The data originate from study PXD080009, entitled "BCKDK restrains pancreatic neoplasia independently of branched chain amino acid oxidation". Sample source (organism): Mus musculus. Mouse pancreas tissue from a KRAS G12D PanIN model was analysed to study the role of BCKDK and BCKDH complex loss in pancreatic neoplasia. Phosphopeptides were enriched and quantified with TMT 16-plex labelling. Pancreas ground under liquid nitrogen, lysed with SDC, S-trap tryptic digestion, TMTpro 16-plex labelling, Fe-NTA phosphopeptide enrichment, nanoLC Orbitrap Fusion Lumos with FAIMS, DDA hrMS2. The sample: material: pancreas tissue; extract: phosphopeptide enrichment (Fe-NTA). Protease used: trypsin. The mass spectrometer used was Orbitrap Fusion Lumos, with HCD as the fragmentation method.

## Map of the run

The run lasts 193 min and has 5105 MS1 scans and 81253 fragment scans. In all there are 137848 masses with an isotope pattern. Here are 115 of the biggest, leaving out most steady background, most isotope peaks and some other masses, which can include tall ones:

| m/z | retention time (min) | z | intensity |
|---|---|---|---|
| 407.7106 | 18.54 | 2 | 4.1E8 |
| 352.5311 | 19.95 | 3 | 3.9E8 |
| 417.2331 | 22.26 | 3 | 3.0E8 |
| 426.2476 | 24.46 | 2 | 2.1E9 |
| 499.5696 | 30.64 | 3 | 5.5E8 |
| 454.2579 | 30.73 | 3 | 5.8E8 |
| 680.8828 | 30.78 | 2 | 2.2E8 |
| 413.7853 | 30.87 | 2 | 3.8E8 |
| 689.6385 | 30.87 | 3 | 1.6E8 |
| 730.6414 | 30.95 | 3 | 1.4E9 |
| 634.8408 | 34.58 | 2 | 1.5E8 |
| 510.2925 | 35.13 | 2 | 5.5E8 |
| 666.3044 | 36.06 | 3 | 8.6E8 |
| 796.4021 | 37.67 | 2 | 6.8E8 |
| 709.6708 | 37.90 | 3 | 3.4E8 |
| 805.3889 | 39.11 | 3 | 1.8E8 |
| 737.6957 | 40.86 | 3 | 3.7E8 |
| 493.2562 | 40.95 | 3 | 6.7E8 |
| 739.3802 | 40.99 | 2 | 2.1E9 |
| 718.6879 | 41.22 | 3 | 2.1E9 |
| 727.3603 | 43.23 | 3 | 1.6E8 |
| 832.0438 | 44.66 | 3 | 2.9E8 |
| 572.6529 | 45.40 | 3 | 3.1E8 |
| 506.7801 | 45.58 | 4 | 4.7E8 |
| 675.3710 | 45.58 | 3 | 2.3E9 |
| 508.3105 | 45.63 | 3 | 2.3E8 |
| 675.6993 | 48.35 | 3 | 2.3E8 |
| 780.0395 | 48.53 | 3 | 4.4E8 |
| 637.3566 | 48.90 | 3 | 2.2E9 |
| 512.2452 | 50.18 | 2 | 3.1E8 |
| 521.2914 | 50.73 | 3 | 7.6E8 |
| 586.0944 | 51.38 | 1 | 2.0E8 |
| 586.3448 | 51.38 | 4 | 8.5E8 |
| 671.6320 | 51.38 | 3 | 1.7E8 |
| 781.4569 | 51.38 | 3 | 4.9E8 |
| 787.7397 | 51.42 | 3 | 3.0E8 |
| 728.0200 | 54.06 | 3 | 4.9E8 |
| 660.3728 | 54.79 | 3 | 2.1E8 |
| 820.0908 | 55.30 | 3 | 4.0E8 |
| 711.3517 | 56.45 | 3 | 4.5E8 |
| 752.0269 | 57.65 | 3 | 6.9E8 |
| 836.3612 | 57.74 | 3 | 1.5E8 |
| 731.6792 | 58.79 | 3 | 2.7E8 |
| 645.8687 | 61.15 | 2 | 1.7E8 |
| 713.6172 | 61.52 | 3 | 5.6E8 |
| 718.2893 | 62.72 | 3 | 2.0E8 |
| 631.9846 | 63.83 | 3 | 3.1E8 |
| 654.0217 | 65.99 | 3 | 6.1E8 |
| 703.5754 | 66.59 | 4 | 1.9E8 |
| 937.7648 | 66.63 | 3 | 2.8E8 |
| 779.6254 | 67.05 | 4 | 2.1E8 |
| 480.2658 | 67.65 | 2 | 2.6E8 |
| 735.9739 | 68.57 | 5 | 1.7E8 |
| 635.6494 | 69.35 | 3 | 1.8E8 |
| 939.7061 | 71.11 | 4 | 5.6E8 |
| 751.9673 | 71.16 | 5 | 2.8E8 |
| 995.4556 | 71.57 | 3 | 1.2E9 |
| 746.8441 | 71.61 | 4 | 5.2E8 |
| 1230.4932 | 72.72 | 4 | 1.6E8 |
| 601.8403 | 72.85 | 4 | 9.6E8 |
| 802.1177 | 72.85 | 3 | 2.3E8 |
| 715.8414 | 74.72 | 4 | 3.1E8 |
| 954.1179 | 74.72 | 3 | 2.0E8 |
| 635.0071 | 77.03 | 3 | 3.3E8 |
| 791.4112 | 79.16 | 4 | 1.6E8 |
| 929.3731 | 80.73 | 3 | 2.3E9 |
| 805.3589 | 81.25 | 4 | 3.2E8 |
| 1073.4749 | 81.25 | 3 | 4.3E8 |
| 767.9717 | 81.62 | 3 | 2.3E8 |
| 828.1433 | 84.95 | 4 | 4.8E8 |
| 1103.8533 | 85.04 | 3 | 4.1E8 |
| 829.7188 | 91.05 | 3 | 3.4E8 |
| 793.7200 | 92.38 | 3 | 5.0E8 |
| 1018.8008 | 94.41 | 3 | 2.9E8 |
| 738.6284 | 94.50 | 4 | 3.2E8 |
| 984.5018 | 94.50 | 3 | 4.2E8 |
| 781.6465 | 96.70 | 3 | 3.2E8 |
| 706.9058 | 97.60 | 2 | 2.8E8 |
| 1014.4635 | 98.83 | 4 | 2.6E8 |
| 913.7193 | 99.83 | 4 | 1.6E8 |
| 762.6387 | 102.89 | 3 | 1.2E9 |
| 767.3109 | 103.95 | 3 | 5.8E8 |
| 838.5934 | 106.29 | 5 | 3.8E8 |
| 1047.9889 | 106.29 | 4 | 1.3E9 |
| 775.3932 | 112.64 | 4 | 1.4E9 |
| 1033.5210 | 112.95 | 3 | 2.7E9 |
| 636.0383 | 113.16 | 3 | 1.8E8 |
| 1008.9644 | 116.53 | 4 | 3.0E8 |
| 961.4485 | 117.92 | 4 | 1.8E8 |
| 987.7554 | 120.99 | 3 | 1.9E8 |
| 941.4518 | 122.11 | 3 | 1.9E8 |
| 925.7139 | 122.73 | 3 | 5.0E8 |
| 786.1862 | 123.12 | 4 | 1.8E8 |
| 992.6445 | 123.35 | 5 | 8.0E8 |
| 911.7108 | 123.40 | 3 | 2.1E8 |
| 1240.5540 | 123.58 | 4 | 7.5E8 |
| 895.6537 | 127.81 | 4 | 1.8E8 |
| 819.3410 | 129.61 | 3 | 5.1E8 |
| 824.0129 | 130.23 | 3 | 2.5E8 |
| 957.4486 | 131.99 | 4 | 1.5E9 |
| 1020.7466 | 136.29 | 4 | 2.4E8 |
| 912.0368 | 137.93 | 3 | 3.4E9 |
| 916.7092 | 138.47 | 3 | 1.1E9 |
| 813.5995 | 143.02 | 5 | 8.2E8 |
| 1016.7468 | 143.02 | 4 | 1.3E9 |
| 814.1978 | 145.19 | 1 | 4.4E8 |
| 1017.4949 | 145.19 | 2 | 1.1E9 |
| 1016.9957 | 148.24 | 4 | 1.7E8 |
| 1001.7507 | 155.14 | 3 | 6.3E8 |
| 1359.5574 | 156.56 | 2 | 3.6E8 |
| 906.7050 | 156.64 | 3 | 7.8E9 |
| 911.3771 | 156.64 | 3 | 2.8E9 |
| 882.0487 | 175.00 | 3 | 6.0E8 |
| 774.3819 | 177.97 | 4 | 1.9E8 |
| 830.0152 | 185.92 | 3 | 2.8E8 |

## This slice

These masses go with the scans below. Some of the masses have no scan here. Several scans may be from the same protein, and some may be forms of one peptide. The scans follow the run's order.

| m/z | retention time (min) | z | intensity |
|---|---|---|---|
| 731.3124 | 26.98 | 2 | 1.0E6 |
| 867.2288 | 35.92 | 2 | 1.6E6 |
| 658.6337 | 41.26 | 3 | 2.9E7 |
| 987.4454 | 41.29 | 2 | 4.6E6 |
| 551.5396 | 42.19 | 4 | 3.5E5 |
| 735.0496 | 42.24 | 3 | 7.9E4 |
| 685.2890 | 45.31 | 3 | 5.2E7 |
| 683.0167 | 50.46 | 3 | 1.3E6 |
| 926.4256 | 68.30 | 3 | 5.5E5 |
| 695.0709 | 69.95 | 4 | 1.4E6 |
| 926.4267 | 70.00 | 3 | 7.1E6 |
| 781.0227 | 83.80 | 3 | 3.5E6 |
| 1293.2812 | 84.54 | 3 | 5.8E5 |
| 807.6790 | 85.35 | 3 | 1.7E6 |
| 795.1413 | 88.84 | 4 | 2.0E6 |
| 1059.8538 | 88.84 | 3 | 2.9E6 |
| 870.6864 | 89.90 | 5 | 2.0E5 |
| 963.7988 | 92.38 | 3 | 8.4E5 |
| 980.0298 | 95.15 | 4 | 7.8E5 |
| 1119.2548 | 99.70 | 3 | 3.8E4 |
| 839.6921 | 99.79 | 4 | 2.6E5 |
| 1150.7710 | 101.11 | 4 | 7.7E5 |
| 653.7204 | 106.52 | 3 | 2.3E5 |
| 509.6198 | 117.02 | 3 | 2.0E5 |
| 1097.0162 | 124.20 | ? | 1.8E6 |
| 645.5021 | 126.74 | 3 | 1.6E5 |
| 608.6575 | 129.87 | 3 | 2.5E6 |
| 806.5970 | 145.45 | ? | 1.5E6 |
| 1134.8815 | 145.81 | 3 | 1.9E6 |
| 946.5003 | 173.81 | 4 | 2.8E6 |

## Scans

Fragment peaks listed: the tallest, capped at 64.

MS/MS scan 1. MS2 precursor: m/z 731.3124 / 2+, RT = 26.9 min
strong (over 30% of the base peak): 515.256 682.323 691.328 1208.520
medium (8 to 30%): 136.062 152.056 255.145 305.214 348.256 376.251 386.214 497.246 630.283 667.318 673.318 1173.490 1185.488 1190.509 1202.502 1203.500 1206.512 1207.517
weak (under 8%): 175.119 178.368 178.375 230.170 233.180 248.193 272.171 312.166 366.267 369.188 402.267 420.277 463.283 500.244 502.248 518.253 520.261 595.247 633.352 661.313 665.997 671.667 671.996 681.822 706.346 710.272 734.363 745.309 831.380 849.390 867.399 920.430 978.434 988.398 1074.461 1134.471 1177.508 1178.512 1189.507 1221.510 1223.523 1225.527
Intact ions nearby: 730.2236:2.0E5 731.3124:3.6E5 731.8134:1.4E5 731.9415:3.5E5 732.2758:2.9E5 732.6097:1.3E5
Possible peptides:
* [+304.2071]-ASSS[+79.9663]DDEGGPR 0.50
* [+304.2071]-ASS[+79.9663]SDDEGGPR 0.45
These differ only in where the modification sits.
Protein: A-kinase anchor protein 12 (Akap12, Q9WTQ5)
Peak annotations under the best match: prec-H3PO4++ 682.323, y5 515.256, a1 348.256, y6 630.283, y4 386.214, y2-NH3 255.145, b1 376.251, y5-H2O 497.246, intact tag 305.214, b2 463.283, y3-NH3 312.166, b6-H3PO4 849.390, y10-H3PO4 988.398, y1 175.119, y7 745.309, y4-NH3 369.188, y2 272.171, b5-H3PO4 734.363, b7-H3PO4 978.434

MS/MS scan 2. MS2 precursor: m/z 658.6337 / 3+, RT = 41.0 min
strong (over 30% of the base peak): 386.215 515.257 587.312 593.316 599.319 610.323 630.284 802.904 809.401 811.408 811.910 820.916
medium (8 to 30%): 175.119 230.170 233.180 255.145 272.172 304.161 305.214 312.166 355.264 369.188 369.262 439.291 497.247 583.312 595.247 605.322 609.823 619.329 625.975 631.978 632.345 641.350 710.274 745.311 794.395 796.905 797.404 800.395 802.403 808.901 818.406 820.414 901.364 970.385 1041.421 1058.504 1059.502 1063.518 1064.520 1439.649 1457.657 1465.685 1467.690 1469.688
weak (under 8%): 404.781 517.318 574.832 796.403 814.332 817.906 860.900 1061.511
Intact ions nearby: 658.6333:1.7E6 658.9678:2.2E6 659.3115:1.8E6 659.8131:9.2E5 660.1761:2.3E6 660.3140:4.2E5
Possible peptides:
* [+304.2071]-K[+304.2071]AS[+79.9663]SS[+79.9663]DDEGGPR 0.85
* [+304.2071]-K[+304.2071]AS[+79.9663]S[+79.9663]SDDEGGPR 0.15
These differ only in where the modification sits.
Protein: A-kinase anchor protein 12 (Akap12, Q9WTQ5)
Peak annotations under the best match: y5 515.257, y4 386.215, y6 630.284, prec-H3PO4+++ 625.975, y2-NH3 255.145, b1++ 369.262, y5-H2O 497.247, intact tag 305.214, b3-H3PO4++ 439.291, y7 745.311, y1 175.119, y9-H3PO4 901.364, y2 272.172, y3-NH3 312.166, y4-NH3 369.188, y8-H3PO4 814.332, b2++ 404.781

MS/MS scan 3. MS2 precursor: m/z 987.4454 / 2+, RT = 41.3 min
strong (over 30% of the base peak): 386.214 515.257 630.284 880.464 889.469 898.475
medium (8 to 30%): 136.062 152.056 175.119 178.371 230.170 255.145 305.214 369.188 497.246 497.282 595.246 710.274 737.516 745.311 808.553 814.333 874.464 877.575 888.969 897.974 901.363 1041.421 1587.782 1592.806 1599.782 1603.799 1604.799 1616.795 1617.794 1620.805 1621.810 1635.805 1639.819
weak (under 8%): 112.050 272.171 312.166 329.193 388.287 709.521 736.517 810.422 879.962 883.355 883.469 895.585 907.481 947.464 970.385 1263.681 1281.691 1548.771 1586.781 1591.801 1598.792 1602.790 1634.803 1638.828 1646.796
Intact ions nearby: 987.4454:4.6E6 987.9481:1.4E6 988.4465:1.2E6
Same neutral mass as scan 2, at another charge and at about the same time. The peaks in common include that scan's y1, y2, y4, y5, y6 and y7.
Possible peptides:
* [+304.2071]-K[+304.2071]AS[+79.9663]SS[+79.9663]DDEGGPR 0.70
* [+304.2071]-K[+304.2071]ASS[+79.9663]S[+79.9663]DDEGGPR 0.20
* [+304.2071]-K[+304.2071]AS[+79.9663]S[+79.9663]SDDEGGPR 0.05
These differ only in where the modification sits.
Protein: A-kinase anchor protein 12 (Akap12, Q9WTQ5)
Peak annotations under the best match: y5 515.257, y6 630.284, y4 386.214, y5-H2O 497.246, b1 737.516, y2-NH3 255.145, intact tag 305.214, b3-H3PO4 877.575, y7 745.311, y9-H3PO4 901.363, y1 175.119, y8-H3PO4 814.333, b2 808.553, y4-NH3 369.188, y3 329.193, a1 709.521, y3-NH3 312.166, y2 272.171

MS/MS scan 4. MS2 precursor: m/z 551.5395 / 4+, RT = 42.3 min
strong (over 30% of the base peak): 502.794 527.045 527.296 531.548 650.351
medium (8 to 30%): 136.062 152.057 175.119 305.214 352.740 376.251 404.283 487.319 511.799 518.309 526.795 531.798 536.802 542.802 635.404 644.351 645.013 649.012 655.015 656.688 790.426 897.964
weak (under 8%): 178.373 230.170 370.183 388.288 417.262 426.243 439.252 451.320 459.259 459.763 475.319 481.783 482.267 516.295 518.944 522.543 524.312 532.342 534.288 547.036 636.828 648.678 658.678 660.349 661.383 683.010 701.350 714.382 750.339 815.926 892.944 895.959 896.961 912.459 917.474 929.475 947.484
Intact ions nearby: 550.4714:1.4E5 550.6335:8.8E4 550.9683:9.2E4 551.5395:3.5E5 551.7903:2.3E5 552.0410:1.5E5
Possible peptides:
* [+304.2071]-AVGEEQRS[+79.9663]EEPK[+304.2071]R 0.99
Protein: A-kinase anchor protein 12 (Akap12, Q9WTQ5)
Peak annotations: prec-H3PO4++++ 527.045, prec-H3PO4++++ 13C 527.296, y3++ 352.740, y1 175.119, b1 376.251, intact tag 305.214, b5 790.426, b10-H3PO4++ 701.350, b4 661.383, y6-H3PO4++ 516.295, b2 475.319, b10++ 750.339, y5++ 481.783, b9-H3PO4++ 636.828, y4++ 417.262, prec-H2O++++ 547.036, y11-H3PO4++ 815.926, b3 532.342

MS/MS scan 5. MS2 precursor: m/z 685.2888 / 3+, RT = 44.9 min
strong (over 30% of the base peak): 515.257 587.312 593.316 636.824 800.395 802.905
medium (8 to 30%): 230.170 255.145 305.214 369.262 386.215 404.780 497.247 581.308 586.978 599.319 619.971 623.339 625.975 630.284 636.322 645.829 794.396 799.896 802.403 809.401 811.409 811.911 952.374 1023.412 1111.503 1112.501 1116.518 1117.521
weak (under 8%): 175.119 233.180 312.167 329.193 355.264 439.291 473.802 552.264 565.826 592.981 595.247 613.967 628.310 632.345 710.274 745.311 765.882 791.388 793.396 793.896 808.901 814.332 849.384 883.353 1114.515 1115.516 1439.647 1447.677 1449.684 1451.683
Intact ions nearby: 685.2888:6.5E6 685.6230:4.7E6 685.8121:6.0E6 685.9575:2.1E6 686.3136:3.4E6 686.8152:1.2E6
Compared with scan 2, this peptide measures about 79.97 Da heavier. Recurring here: scan 2's b1++, b2++, y1, y4, y5, y6 and y7.
Possible peptides:
* [+304.2071]-K[+304.2071]AS[+79.9663]S[+79.9663]S[+79.9663]DDEGGPR 0.99
Protein: A-kinase anchor protein 12 (Akap12, Q9WTQ5)
Peak annotations: y5 515.257, y4 386.215, y6 630.284, y5-H2O 497.247, b2++ 404.780, b1++ 369.262, y2-NH3 255.145, intact tag 305.214, y7 745.311, y1 175.119, y3-NH3 312.167, b3-H3PO4++ 439.291, y3 329.193, y8-H3PO4 814.332

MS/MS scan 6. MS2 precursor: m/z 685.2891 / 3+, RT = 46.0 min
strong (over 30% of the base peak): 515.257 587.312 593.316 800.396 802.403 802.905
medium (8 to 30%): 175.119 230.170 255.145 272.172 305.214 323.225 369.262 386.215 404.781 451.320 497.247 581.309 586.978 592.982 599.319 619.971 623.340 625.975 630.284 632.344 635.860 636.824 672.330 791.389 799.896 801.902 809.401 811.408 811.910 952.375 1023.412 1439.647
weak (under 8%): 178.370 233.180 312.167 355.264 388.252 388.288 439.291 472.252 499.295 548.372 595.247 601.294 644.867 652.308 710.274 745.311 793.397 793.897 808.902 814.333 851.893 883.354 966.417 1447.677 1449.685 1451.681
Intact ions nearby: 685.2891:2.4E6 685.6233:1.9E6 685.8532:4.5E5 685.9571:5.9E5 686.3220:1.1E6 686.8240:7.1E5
Same precursor as scan 5. Shared peaks include that scan's b1++, b2++, y1, y4, y5, y6 and y7.
Possible peptides:
* [+304.2071]-K[+304.2071]AS[+79.9663]S[+79.9663]S[+79.9663]DDEGGPR 0.99
Protein: A-kinase anchor protein 12 (Akap12, Q9WTQ5)
Peak annotations: y5 515.257, y4 386.215, y2 272.172, y6 630.284, y2-NH3 255.145, intact tag 305.214, b1++ 369.262, y1 175.119, y5-H2O 497.247, b2++ 404.781, b3-H3PO4++ 439.291, y7 745.311, y8-H3PO4 814.333, y3-NH3 312.167

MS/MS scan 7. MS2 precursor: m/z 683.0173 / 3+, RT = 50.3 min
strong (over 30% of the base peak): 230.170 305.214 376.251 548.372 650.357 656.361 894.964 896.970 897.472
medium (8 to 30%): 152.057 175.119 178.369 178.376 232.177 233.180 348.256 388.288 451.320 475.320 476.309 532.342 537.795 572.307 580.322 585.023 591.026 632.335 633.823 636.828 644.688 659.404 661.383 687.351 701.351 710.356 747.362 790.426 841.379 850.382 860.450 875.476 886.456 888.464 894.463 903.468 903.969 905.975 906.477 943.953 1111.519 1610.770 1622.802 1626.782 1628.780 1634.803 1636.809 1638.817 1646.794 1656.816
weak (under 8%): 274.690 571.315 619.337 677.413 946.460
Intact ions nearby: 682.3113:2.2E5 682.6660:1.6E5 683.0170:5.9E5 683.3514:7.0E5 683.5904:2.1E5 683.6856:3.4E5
Against scan 4, this peptide measures about 156.10 Da lighter. The peaks in common include scan 4's b1, b2, b3, b4 and b5. Shifted by that mass, divided by the ion's charge: scan 4's y3++ to 274.690 (y2++ here).
Possible peptides:
* [+304.2071]-AVGEEQRS[+79.9663]EEPK[+304.2071] 0.99
Protein: A-kinase anchor protein 12 (Akap12, Q9WTQ5)
Peak annotations: prec-H3PO4+++ 650.357, y2 548.372, b1 376.251, intact tag 305.214, b4 661.383, b5 790.426, y1 451.320, b2 475.320, b8-H3PO4++ 572.307, b9-H3PO4++ 636.828, b7++ 537.795, y7-H3PO4++ 580.322, y3-H2O 659.404, a1 348.256, b10-H3PO4++ 701.351, b3 532.342, y5-H3PO4 875.476, y3 677.413, y2++ 274.690

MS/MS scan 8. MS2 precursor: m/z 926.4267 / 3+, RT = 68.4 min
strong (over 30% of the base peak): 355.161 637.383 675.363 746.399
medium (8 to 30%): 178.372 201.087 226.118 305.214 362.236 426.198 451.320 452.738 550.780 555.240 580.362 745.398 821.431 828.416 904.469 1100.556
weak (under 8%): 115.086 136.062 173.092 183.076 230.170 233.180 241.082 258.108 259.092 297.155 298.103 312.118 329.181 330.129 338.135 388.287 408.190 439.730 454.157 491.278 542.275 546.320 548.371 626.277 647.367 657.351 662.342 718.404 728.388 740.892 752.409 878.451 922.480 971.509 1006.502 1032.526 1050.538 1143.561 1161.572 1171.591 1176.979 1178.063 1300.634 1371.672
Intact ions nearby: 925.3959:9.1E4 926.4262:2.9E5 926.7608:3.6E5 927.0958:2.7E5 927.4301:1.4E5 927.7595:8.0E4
Possible peptides:
* [+304.2071]-GPSEAPQEAEAEEGATS[+79.9663]DGEK[+304.2071] 0.90
* [+304.2071]-GPSEAPQEAEAEEGAT[+79.9663]SDGEK[+304.2071] 0.05
These differ only in where the modification sits.
Protein: A-kinase anchor protein 12 (Akap12, Q9WTQ5)
Peak annotations under the best match: b5 746.399, b4 675.363, y3 637.383, internal PQE 355.161, y1 451.320, internal PQ 226.118, intact tag 305.214, internal EAPQ 426.198, internal EA 201.087, b1 362.236, y5-H3PO4 821.431, y2 580.362, b8 1100.556, internal PQEAE 555.240, b7 971.509, y4 752.409, b3 546.320, a5 718.404, b10 1300.634, y6-H3PO4 922.480, a4 647.367, internal AT 173.092, internal EE-H2O 241.082, y8-H3PO4 1050.538, internal EAE-H2O 312.118, internal QE 258.108, internal EE 259.092, internal EA-H2O 183.076, b9 1171.591, internal EAE 330.129, internal PQEAEA 626.277, b4-H2O 657.351, b5-H2O 728.388, internal APQ 297.155, b11 1371.672

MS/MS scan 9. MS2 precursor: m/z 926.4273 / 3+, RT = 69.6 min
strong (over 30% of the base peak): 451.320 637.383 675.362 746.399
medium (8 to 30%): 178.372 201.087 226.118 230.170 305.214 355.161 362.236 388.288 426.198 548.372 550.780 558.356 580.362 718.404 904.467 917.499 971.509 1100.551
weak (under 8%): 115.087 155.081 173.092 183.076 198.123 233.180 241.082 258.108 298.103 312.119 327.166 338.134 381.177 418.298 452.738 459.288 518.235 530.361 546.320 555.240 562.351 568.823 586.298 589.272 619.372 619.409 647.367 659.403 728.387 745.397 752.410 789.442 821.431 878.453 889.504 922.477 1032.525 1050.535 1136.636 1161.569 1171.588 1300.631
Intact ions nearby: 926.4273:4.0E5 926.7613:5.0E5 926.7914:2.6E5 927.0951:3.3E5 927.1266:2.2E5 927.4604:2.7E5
The same precursor as scan 8. Recurring here: scan 8's b7, b8, b9, b10, y1, y2, y3 and y4.
Possible peptides:
* [+304.2071]-GPSEAPQEAEAEEGATS[+79.9663]DGEK[+304.2071] 0.90
* [+304.2071]-GPSEAPQEAEAEEGAT[+79.9663]SDGEK[+304.2071] 0.05
These differ only in where the modification sits.
Protein: A-kinase anchor protein 12 (Akap12, Q9WTQ5)
Peak annotations under the best match: b5 746.399, b4 675.362, y1 451.320, y3 637.383, internal PQE 355.161, internal PQ 226.118, intact tag 305.214, b8 1100.551, internal EA 201.087, internal EAPQ 426.198, b7 971.509, b1 362.236, y2 580.362, a5 718.404, y6-H3PO4 922.477, internal PQEAE 555.240, y5-H3PO4 821.431, a4 647.367, b9 1171.588, y3-H2O 619.372, b2 459.288, b5-H2O 728.387, b3 546.320, y8-H3PO4 1050.535, y4 752.410, y2-H2O 562.351, internal AT 173.092, b10 1300.631, internal QE 258.108, internal EA-H2O 183.076, internal AT-H2O 155.081, internal PQ-CO 198.123

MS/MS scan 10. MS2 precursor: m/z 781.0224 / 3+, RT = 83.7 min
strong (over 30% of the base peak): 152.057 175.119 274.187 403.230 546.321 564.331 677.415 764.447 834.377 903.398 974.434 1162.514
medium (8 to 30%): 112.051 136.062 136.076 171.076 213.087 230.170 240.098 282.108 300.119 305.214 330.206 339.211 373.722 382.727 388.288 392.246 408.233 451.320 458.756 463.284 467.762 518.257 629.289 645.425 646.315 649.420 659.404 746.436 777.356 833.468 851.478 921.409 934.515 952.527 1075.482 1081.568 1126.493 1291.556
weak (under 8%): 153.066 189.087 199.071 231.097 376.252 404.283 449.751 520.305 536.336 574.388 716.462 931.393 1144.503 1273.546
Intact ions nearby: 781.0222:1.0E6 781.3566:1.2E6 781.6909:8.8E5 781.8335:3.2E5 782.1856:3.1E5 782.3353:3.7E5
Possible peptides:
* [+304.2071]-SATLSSTESTAS[+79.9663]GMQDEVR 0.95
Protein: A-kinase anchor protein 12 (Akap12, Q9WTQ5)
Peak annotations: b3 564.331, b4 677.415, y9-H3PO4 974.434, y8-H3PO4 903.398, b5 764.447, y11-H3PO4 1162.514, b3-H2O 546.321, y7 834.377, y2 274.187, y1 175.119, y3 403.230, y10-H3PO4 1075.482, y5 646.315, b6-H2O 833.468, b2 463.284, y4 518.257, b5-H2O 746.436, b6 851.478, b7-H2O 934.515, internal ST-H2O 171.076, b1 392.246, intact tag 305.214, b4-H2O 659.404, internal TE-H2O 213.087, y12-H3PO4 1291.556, y6 777.356, a4 649.420, b8 1081.568, y5-NH3 629.289, b7 952.527, internal TE 231.097, internal ST 189.087, a3 536.336

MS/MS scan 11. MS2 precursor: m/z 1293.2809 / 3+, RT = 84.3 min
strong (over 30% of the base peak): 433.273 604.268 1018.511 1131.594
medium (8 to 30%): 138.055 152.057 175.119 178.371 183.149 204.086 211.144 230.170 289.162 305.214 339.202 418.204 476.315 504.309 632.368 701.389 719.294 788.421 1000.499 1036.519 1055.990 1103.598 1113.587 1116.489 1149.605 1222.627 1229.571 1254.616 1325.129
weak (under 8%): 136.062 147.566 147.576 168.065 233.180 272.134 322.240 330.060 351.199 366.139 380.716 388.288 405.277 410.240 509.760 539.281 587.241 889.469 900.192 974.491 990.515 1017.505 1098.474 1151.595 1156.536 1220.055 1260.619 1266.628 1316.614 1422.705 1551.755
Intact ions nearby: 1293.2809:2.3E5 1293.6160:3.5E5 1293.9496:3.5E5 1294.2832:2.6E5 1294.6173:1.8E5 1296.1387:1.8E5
Possible peptides:
* [+304.2071]-QAQS[+79.9663]STEIPLQAESGQGTEEEAAK[+304.2071]DGEENR 0.85
* [+304.2071]-QAQSS[+79.9663]TEIPLQAESGQGTEEEAAK[+304.2071]DGEENR 0.10
These differ only in where the modification sits.
Protein: A-kinase anchor protein 12 (Akap12, Q9WTQ5)
Peak annotations under the best match: y5 604.268, b7-H3PO4 1018.511, b1 433.273, b8-H3PO4 1131.594, b2 504.309, b3 632.368, b4-H3PO4 701.389, internal PLQ 339.202, y2 289.162, intact tag 305.214, b8 1229.571, y8 1222.627, y3 418.204, b7 1116.489, y17++ 1055.990, y22++ 1325.129, y1 175.119, b5-H3PO4 788.421, internal IP 211.144, a2 476.315, y6 719.294, internal IP-CO 183.149, y10 1422.705, y7 1151.595, internal PLQA 410.240, prec-H3PO4+++ 1260.619, a1 405.277, b6-H3PO4 889.469, y5-NH3 587.241, y22-NH3++ 1316.614, internal PLQAE 539.281, y2-NH3 272.134, y11 1551.755, y20++ 1220.055, b7-H2O 1098.474

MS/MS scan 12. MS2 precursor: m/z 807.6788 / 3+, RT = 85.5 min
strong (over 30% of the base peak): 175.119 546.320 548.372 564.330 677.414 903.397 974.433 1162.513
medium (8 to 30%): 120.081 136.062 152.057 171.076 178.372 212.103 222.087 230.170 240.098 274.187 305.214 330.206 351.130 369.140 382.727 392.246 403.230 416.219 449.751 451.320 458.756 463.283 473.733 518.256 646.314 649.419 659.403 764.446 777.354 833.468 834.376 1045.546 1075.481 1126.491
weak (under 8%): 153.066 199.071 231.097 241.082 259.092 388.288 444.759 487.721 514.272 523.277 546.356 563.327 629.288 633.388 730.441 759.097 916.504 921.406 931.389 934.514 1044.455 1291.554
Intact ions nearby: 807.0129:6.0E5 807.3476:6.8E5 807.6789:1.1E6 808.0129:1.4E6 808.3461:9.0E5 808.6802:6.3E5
Relative to scan 10, this peptide measures about 79.97 Da heavier. Shared peaks include that scan's b5, y1, y2, y3, y4, y5, y6 and y7.
Possible peptides:
* [+304.2071]-SATLSS[+79.9663]TESTAS[+79.9663]GMQDEVR 0.80
* [+304.2071]-SATLSST[+79.9663]ESTAS[+79.9663]GMQDEVR 0.15
These differ only in where the modification sits.
Protein: A-kinase anchor protein 12 (Akap12, Q9WTQ5)
Peak annotations under the best match: b3 564.330, b4 677.414, y9-H3PO4 974.433, y8-H3PO4 903.397, y11-H3PO4 1162.513, y1 175.119, b3-H2O 546.320, y2 274.187, y5 646.314, y7 834.376, b2 463.283, y3 403.230, y10-H3PO4 1075.481, b4-H2O 659.403, y4 518.256, b5 764.446, intact tag 305.214, a4 649.419, b6-H3PO4 833.468, b1 392.246, y6 777.354, internal TE 231.097, y12-H3PO4 1291.554, b7-H3PO4 934.514, y9-H3PO4++ 487.721, y5-NH3 629.288

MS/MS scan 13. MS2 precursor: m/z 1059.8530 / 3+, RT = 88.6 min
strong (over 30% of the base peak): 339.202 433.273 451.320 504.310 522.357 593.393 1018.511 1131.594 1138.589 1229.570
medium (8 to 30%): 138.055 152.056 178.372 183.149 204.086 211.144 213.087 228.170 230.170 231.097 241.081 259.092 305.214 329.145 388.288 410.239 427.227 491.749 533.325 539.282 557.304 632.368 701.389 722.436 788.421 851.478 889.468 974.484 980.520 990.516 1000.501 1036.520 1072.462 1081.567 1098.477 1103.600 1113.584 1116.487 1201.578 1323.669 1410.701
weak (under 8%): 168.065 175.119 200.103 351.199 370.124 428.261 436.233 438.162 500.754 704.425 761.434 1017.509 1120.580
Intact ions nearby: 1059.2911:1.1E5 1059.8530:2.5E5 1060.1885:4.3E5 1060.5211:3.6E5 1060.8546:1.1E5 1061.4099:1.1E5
Against scan 11, the neutral mass is about 700.28 Da lighter. The peaks in common include that scan's b1, b2, b3, b7 and b8. Shifted by that mass: that scan's y7 to 451.320 (y1 here), y8 to 522.357 (y2 here), y10 to 722.436 (y4 here), y11 to 851.478 (y5 here).
Possible peptides:
* [+304.2071]-QAQS[+79.9663]STEIPLQAESGQGTEEEAAK[+304.2071] 0.90
* [+304.2071]-QAQSS[+79.9663]TEIPLQAESGQGTEEEAAK[+304.2071] 0.05
These differ only in where the modification sits.
Protein: A-kinase anchor protein 12 (Akap12, Q9WTQ5)
Peak annotations under the best match: b7-H3PO4 1018.511, y1 451.320, b8-H3PO4 1131.594, y2 522.357, internal PLQ 339.202, b1 433.273, y3 593.393, b2 504.310, y8 1138.589, b8 1229.570, internal IP-CO 183.149, y4 722.436, b7 1116.487, y5 851.478, b3 632.368, b4-H3PO4 701.389, internal PLQA 410.239, internal IP 211.144, b5-H3PO4 788.421, internal EE-H2O 241.081, intact tag 305.214, internal PLQAE 539.282, y6 980.520, b7-H2O 1098.477, b6-H3PO4 889.468, y11 1410.701, internal EE 259.092, internal QAE 329.145, y7 1081.567, y10 1323.669, internal TE-H2O 213.087, internal TE 231.097, a8 1201.578, y4-H2O 704.425, y8-H2O 1120.580, internal AQ 200.103

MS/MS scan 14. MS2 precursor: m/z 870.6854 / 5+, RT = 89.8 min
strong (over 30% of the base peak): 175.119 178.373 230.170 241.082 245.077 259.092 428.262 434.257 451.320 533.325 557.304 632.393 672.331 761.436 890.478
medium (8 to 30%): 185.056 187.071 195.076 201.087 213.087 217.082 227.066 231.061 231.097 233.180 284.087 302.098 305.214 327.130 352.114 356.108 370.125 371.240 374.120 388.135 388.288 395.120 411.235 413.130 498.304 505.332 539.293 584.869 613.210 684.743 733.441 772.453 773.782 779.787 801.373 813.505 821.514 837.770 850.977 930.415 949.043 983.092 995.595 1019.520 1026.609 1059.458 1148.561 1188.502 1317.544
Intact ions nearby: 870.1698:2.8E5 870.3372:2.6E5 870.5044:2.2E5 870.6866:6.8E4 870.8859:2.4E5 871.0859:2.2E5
Possible peptides:
* [+304.2071]-EK[+304.2071]EPTK[+304.2071]PLESPTS[+79.9663]PVSNETTSSFK[+304.2071]K[+304.2071] 0.45
* [+304.2071]-EK[+304.2071]EPTK[+304.2071]PLESPTSPVS[+79.9663]NETTSSFK[+304.2071]K[+304.2071] 0.10
* [+304.2071]-EK[+304.2071]EPTK[+304.2071]PLES[+79.9663]PTSPVSNETTSSFK[+304.2071]K[+304.2071] 0.05
* [+304.2071]-EK[+304.2071]EPTK[+304.2071]PLESPT[+79.9663]SPVSNETTSSFK[+304.2071]K[+304.2071] 0.05
These differ only in where the modification sits.
Protein: A-kinase anchor protein 12 (Akap12, Q9WTQ5), if the peptide is right
Peak annotations under the best match: b1 434.257, y1 451.320, intact tag 305.214, b10++ 1026.609, b6++ 813.505, b3++ 498.304, b10+++ 684.743, b9++ 983.092, b3 995.595

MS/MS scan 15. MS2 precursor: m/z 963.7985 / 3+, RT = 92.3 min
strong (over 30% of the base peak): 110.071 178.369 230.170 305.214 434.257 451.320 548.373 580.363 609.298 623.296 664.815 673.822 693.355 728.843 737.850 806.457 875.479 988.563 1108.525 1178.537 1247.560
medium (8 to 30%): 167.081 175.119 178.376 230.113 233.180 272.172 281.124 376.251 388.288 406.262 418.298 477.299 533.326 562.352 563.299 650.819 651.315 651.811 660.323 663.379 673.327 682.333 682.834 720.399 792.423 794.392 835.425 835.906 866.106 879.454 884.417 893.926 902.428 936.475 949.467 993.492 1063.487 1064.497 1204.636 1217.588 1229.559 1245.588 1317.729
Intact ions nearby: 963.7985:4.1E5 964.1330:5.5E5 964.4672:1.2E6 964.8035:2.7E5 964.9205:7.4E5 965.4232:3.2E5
Possible peptides:
* [+304.2071]-EVC[+57.0215]VSGGDHTQLTDLS[+79.9663]PEEK[+304.2071] 0.99
Protein: A-kinase anchor protein 12 (Akap12, Q9WTQ5)
Peak annotations: b8 1108.525, y4 806.457, y1 451.320, imm H 110.071, intact tag 305.214, b1 434.257, b10-H2O++ 664.815, b11++ 737.850, b11-H2O++ 728.843, b9++ 623.296, b10++ 673.822, y2 580.363, y6-H3PO4 988.563, b3 693.355, y5-H3PO4 875.479, b2 533.326, y8-H3PO4 1204.636, b12++ 794.392, b4 792.423, b5 879.454, y8++ 651.811, y9-H3PO4 1317.729, b7 993.492, b14++ 902.428, internal TQ 230.113, y2-H2O 562.352, b13-H2O++ 835.906, a1 406.262, a9 1217.588, b9 1245.588, b6 936.475

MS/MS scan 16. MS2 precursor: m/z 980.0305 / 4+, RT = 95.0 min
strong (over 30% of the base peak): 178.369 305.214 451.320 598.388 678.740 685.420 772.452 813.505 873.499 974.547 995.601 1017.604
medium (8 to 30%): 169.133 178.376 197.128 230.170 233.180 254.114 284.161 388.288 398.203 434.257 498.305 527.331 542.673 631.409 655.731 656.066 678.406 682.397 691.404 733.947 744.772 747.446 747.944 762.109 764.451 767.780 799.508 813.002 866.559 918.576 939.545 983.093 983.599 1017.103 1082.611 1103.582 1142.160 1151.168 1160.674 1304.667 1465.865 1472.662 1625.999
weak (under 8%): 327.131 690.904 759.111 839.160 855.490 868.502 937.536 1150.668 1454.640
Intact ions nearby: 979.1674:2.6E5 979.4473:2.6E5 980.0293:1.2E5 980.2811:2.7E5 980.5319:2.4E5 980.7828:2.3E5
Possible peptides:
* [+304.2071]-EK[+304.2071]EPTK[+304.2071]PLES[+79.9663]PTSPVSNETTSSFK[+304.2071] 0.80
* [+304.2071]-EK[+304.2071]EPTK[+304.2071]PLESPTS[+79.9663]PVSNETTSSFK[+304.2071] 0.15
These differ only in where the modification sits.
Protein: A-kinase anchor protein 12 (Akap12, Q9WTQ5)
Peak annotations under the best match: y1 451.320, y4 772.452, y2 598.388, b6++ 813.505, y3 685.420, y5 873.499, y6 974.547, b10-H3PO4++ 1017.604, b3 995.601, intact tag 305.214, b3++ 498.305, internal PV-CO 169.133, b8++ 918.576, y9 1304.667, b6+++ 542.673, b9+++ 13C 656.066, internal PV 197.128, b1 434.257, b9++ 13C 983.599, y7 1103.582, internal SPV 284.161, internal PTK[+304.2071] 631.409, b6 1625.999, b9++ 983.093, internal PVSN 398.203, b9+++ 655.731, b2 866.559, y5-H2O 855.490

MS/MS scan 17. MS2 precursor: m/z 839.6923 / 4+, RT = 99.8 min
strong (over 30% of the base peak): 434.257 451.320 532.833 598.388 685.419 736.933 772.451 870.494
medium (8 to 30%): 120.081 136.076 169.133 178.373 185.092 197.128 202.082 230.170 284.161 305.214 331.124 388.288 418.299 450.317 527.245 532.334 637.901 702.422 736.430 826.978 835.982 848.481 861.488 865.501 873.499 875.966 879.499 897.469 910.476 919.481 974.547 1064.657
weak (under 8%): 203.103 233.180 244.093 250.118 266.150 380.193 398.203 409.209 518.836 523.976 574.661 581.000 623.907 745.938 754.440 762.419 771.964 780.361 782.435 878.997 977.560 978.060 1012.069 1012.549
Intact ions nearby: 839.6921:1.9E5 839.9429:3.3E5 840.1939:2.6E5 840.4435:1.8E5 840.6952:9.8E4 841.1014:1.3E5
Possible peptides:
* [+304.2071]-EPTK[+304.2071]PLES[+79.9663]PTSPVSNETTSSFK[+304.2071] 0.85
* [+304.2071]-EPTK[+304.2071]PLESPTS[+79.9663]PVSNETTSSFK[+304.2071] 0.10
* [+304.2071]-EPTK[+304.2071]PLESPT[+79.9663]SPVSNETTSSFK[+304.2071] 0.05
These differ only in where the modification sits.
Protein: A-kinase anchor protein 12 (Akap12, Q9WTQ5)
Peak annotations under the best match: y1 451.320, b4++ 532.833, b8-H3PO4++ 736.933, y2 598.388, y4 772.451, y3 685.419, b1 434.257, y5 873.499, b11-H3PO4++ 879.499, b7++ 702.422, intact tag 305.214, b6++ 637.901, y6 974.547, b4 1064.657, internal PV-CO 169.133, internal PVSNE 527.245, b11-H2O++ 919.481, internal SP 185.092, imm F 120.081, b10-H2O++ 875.966, internal PV 197.128, b10-H3PO4++ 835.982, internal SN 202.082, internal SNE 331.124, internal SPV 284.161, b13-H3PO4++ 13C 978.060, internal NE 244.093, internal SPV-H2O 266.150, y4-H2O 754.440, internal TT 203.103, internal PVSN 398.203, b13-H3PO4++ 977.560

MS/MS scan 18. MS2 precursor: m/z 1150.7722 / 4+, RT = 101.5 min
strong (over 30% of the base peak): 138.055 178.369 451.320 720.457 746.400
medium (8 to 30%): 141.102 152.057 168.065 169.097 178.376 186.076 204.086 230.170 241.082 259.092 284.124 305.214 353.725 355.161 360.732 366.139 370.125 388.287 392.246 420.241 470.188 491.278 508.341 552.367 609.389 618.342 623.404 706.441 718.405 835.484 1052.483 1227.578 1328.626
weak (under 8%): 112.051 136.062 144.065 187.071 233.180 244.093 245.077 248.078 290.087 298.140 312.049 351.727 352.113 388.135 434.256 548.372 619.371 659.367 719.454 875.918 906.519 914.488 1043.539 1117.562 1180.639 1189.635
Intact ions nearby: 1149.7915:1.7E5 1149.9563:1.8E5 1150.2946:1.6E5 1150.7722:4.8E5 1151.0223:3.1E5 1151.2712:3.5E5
Possible peptides:
* [+304.2071]-SPEQPAES[+79.9663]DTPS[+79.9663]ELELSGHGPAAEASGAAGDPADADPATK[+304.2071] isolated at M+1 0.20
* [+304.2071]-SPEQPAES[+79.9663]DTPSELELS[+79.9663]GHGPAAEASGAAGDPADADPATK[+304.2071] isolated at M+1 0.20
* [+304.2071]-SPEQPAES[+79.9663]DTPSELELSGHGPAAEAS[+79.9663]GAAGDPADADPATK[+304.2071] isolated at M+1 0.15
* [+304.2071]-SPEQPAESDT[+79.9663]PS[+79.9663]ELELSGHGPAAEASGAAGDPADADPATK[+304.2071] isolated at M+1 0.10
These differ only in where the modification sits.
Protein: A-kinase anchor protein 12 (Akap12, Q9WTQ5), if the peptide is right
Peak annotations under the best match: y4 720.457, b4 746.400, y1 451.320, y2 552.367, internal PADAD 470.188, b1 392.246, intact tag 305.214, internal DPA 284.124, y3 623.404, b3 618.342, b10-H3PO4 1328.626, y4++ 360.732, internal PEQ 355.161, y5 835.484, a4 718.405, b9-H3PO4 1227.578, y4-H2O++ 351.727, internal AGD 244.093, y9 1189.635, internal PAE 298.140, y6 906.519, b6 914.488, b7 1043.539

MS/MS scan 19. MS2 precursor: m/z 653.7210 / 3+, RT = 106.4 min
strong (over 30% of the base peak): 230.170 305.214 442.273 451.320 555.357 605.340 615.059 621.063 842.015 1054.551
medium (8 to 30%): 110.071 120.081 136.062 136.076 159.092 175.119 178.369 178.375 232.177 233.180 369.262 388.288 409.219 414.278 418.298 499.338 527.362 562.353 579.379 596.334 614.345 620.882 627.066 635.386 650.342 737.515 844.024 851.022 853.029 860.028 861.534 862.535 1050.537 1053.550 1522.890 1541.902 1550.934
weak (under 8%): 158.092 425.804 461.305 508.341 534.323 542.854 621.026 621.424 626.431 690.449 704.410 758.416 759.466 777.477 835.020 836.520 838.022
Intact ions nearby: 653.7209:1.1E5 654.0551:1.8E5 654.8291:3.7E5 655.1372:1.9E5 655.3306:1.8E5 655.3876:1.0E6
Possible peptides:
* [+304.2071]-K[+304.2071]LFSSS[+79.9663]GLK[+304.2071] 0.80
* [+304.2071]-K[+304.2071]LFSS[+79.9663]SGLK[+304.2071] 0.20
These differ only in where the modification sits.
Protein: A-kinase anchor protein 12 (Akap12, Q9WTQ5)
Peak annotations under the best match: y1 451.320, intact tag 305.214, prec-H3PO4+++ 621.063, b3++ 499.338, imm F 120.081, b1++ 369.262, b6-H3PO4++ 620.882, b1 737.515, y3 621.424, y5-H3PO4 777.477, b2++ 425.804, b4++ 542.854, y4-H3PO4 690.449

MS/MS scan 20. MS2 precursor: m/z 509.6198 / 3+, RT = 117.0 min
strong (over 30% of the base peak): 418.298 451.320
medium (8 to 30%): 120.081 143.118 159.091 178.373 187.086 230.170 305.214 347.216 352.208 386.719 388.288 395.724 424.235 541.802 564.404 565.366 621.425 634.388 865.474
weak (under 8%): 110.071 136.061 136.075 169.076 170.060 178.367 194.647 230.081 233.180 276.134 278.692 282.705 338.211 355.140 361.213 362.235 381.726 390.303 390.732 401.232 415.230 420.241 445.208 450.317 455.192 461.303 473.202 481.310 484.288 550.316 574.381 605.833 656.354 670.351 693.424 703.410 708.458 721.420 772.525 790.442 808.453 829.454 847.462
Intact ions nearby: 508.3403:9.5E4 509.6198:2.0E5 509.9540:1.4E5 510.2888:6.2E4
Possible peptides:
* [+304.2071]-LFS[+79.9663]SSGLK[+304.2071] 0.80
* [+304.2071]-LFSS[+79.9663]SGLK[+304.2071] 0.15
These differ only in where the modification sits.
Protein: A-kinase anchor protein 12 (Akap12, Q9WTQ5)
Peak annotations under the best match: y1 451.320, b1 418.298, b6-H3PO4 865.474, y2 564.404, y3 621.425, intact tag 305.214, imm F 120.081, b3-H3PO4 634.388, b2 565.366, a1 390.303, b5-H3PO4 808.453, y2++ 282.705, b4-H3PO4 721.420, y4 708.458

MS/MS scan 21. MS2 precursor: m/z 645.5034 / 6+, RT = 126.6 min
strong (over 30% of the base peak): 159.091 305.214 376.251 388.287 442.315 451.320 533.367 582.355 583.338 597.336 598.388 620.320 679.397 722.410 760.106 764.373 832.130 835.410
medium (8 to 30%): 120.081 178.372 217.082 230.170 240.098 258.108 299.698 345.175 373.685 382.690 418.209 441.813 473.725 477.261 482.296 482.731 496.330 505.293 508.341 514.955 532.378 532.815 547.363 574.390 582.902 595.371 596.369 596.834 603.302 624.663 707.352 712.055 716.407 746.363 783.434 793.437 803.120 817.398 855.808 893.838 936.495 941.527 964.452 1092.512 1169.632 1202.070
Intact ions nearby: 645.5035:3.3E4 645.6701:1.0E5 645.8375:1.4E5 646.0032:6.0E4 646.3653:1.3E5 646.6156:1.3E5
Possible peptides:
* [+304.2071]-AEDSGAEQLASEIEPSREESWVS[+79.9663]IK[+304.2071]K[+304.2071] 0.95
Protein: A-kinase anchor protein 12 (Akap12, Q9WTQ5)
Peak annotations: y1 451.320, b5 764.373, b6 835.410, y2++ 442.315, imm W 159.091, y4++ 582.355, b3 620.320, y4-H3PO4++ 533.367, intact tag 305.214, b1 376.251, y12+++ 712.055, b2 505.293, b7 964.452, internal GAE-H2O 240.098, b8 1092.512, y5-H3PO4++ 582.902, internal GAE 258.108, b5-H2O 746.363, b4 707.352, b6-H2O 817.398

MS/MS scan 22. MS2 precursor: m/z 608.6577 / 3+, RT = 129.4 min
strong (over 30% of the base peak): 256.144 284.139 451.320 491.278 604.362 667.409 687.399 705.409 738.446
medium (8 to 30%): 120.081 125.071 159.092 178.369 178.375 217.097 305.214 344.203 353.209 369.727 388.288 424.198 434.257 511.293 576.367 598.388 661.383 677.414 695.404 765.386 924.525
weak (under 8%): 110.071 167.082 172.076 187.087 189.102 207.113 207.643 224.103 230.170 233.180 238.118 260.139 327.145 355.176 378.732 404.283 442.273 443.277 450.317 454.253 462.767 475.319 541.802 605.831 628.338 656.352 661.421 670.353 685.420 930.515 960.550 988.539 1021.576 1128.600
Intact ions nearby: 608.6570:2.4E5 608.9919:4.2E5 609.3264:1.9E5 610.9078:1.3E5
Possible peptides:
* [+304.2071]-EGITPWAS[+79.9663]FK[+304.2071] 0.99
Protein: A-kinase anchor protein 12 (Akap12, Q9WTQ5)
Peak annotations: b4 705.409, y1 451.320, y4-H3PO4 738.446, b3 604.362, b2 491.278, b4-H2O 687.399, internal PW-CO 256.144, y3-H3PO4 667.409, internal PW 284.139, a3 576.367, y2 598.388, intact tag 305.214, b1 434.257, imm F 120.081, imm W 159.092, y4-H3PO4++ 369.727, y6-H3PO4++ 511.293, a4 677.414, y5-H3PO4 924.525, y3 765.386, internal PWA 355.176, y6-H3PO4 1021.576, y5-H3PO4++ 462.767, b8-H3PO4 1128.600, b6 988.539, a6 960.550

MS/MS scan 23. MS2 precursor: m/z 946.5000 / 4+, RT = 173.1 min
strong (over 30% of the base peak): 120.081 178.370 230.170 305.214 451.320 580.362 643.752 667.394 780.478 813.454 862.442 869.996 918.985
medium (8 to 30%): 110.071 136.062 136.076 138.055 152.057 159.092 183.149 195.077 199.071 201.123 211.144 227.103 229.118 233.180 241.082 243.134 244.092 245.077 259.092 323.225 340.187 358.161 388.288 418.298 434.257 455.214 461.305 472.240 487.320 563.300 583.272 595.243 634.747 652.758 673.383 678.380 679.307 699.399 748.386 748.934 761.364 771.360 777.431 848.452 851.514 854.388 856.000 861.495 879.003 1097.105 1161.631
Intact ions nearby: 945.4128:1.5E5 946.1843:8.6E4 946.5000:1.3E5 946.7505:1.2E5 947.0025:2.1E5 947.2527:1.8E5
Possible peptides:
* [+304.2071]-LS[+79.9663]ADYEK[+304.2071]VELPLEDQVGDLEALSEK[+304.2071] 0.99
Protein: A-kinase anchor protein 12 (Akap12, Q9WTQ5)
Peak annotations: y1 451.320, y3 667.394, b9-H3PO4++ 813.454, b10-H3PO4++ 869.996, y2 580.362, intact tag 305.214, b10++ 918.985, b9++ 862.442, y4 780.478, imm Y 136.076, internal PLEDQ 583.272, b1 418.298, y5 851.514, b7-H3PO4++ 699.399, internal ED 245.077, b8-H3PO4++ 748.934, internal EL 243.134, internal LS 201.123, internal LP-CO 183.149, b4-H3PO4 673.383, internal ELP 340.187, internal LP 211.144, b4 771.360, internal DQ 244.092, b14-H3PO4++ 1097.105, internal PLED 455.214, b2-H3PO4 487.320, internal VE 229.118, internal LED 358.161, b7++ 748.386

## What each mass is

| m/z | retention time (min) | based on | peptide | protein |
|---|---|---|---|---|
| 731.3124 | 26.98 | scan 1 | [+304.2071]-ASSS[+79.9663]DDEGGPR (site uncertain) | Akap12 |
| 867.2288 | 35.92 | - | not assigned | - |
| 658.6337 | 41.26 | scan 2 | [+304.2071]-K[+304.2071]AS[+79.9663]SS[+79.9663]DDEGGPR (site uncertain) | Akap12 |
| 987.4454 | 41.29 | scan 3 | [+304.2071]-K[+304.2071]AS[+79.9663]SS[+79.9663]DDEGGPR (site uncertain) | Akap12 |
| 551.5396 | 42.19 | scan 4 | [+304.2071]-AVGEEQRS[+79.9663]EEPK[+304.2071]R | Akap12 |
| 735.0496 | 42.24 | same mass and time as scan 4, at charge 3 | [+304.2071]-AVGEEQRS[+79.9663]EEPK[+304.2071]R | Akap12 |
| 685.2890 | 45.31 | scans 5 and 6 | [+304.2071]-K[+304.2071]AS[+79.9663]S[+79.9663]S[+79.9663]DDEGGPR | Akap12 |
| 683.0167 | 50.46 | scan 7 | [+304.2071]-AVGEEQRS[+79.9663]EEPK[+304.2071] | Akap12 |
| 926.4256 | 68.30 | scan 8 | [+304.2071]-GPSEAPQEAEAEEGATS[+79.9663]DGEK[+304.2071] (site uncertain) | Akap12 |
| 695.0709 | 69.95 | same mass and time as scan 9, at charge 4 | [+304.2071]-GPSEAPQEAEAEEGATS[+79.9663]DGEK[+304.2071] (site uncertain) | Akap12 |
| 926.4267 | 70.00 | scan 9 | [+304.2071]-GPSEAPQEAEAEEGATS[+79.9663]DGEK[+304.2071] (site uncertain) | Akap12 |
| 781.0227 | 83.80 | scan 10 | [+304.2071]-SATLSSTESTAS[+79.9663]GMQDEVR | Akap12 |
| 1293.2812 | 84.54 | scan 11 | [+304.2071]-QAQS[+79.9663]STEIPLQAESGQGTEEEAAK[+304.2071]DGEENR (site uncertain) | Akap12 |
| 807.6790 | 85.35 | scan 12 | [+304.2071]-SATLSS[+79.9663]TESTAS[+79.9663]GMQDEVR (site uncertain) | Akap12 |
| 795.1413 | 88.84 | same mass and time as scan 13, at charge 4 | [+304.2071]-QAQS[+79.9663]STEIPLQAESGQGTEEEAAK[+304.2071] (site uncertain) | Akap12 |
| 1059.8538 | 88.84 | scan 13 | [+304.2071]-QAQS[+79.9663]STEIPLQAESGQGTEEEAAK[+304.2071] (site uncertain) | Akap12 |
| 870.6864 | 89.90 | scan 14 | [+304.2071]-EK[+304.2071]EPTK[+304.2071]PLESPTS[+79.9663]PVSNETTSSFK[+304.2071]K[+304.2071] (only a guess) | Akap12, if the peptide is right |
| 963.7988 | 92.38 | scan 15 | [+304.2071]-EVC[+57.0215]VSGGDHTQLTDLS[+79.9663]PEEK[+304.2071] | Akap12 |
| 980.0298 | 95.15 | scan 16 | [+304.2071]-EK[+304.2071]EPTK[+304.2071]PLES[+79.9663]PTSPVSNETTSSFK[+304.2071] (site uncertain) | Akap12 |
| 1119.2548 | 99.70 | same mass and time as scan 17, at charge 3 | [+304.2071]-EPTK[+304.2071]PLES[+79.9663]PTSPVSNETTSSFK[+304.2071] (site uncertain) | Akap12 |
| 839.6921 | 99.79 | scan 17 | [+304.2071]-EPTK[+304.2071]PLES[+79.9663]PTSPVSNETTSSFK[+304.2071] (site uncertain) | Akap12 |
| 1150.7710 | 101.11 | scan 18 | [+304.2071]-SPEQPAES[+79.9663]DTPS[+79.9663]ELELSGHGPAAEASGAAGDPADADPATK[+304.2071] isolated at M+1 (only a guess) | Akap12, if the peptide is right |
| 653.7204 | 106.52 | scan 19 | [+304.2071]-K[+304.2071]LFSSS[+79.9663]GLK[+304.2071] (site uncertain) | Akap12 |
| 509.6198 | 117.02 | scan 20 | [+304.2071]-LFS[+79.9663]SSGLK[+304.2071] (site uncertain) | Akap12 |
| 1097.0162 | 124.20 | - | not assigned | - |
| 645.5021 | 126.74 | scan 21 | [+304.2071]-AEDSGAEQLASEIEPSREESWVS[+79.9663]IK[+304.2071]K[+304.2071] | Akap12 |
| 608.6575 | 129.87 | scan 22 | [+304.2071]-EGITPWAS[+79.9663]FK[+304.2071] | Akap12 |
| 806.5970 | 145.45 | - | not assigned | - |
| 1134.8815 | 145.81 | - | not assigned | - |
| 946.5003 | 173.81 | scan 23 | [+304.2071]-LS[+79.9663]ADYEK[+304.2071]VELPLEDQVGDLEALSEK[+304.2071] | Akap12 |

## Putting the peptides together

- Scans 1, 2, 3, 4, 5, 6, 7, 8, 9, 10, 11, 12, 13, 15, 16, 17, 19, 20, 21, 22 and 23: 16 peptides of A-kinase anchor protein 12 (Akap12, Q9WTQ5). These scans cover residues 231-284, 349-373, 452-471, 502-510, 568-588, 591-600, 626-657, 680-691 and 764-789 of its 1684 residues. Scans 14 and 18 may belong here too.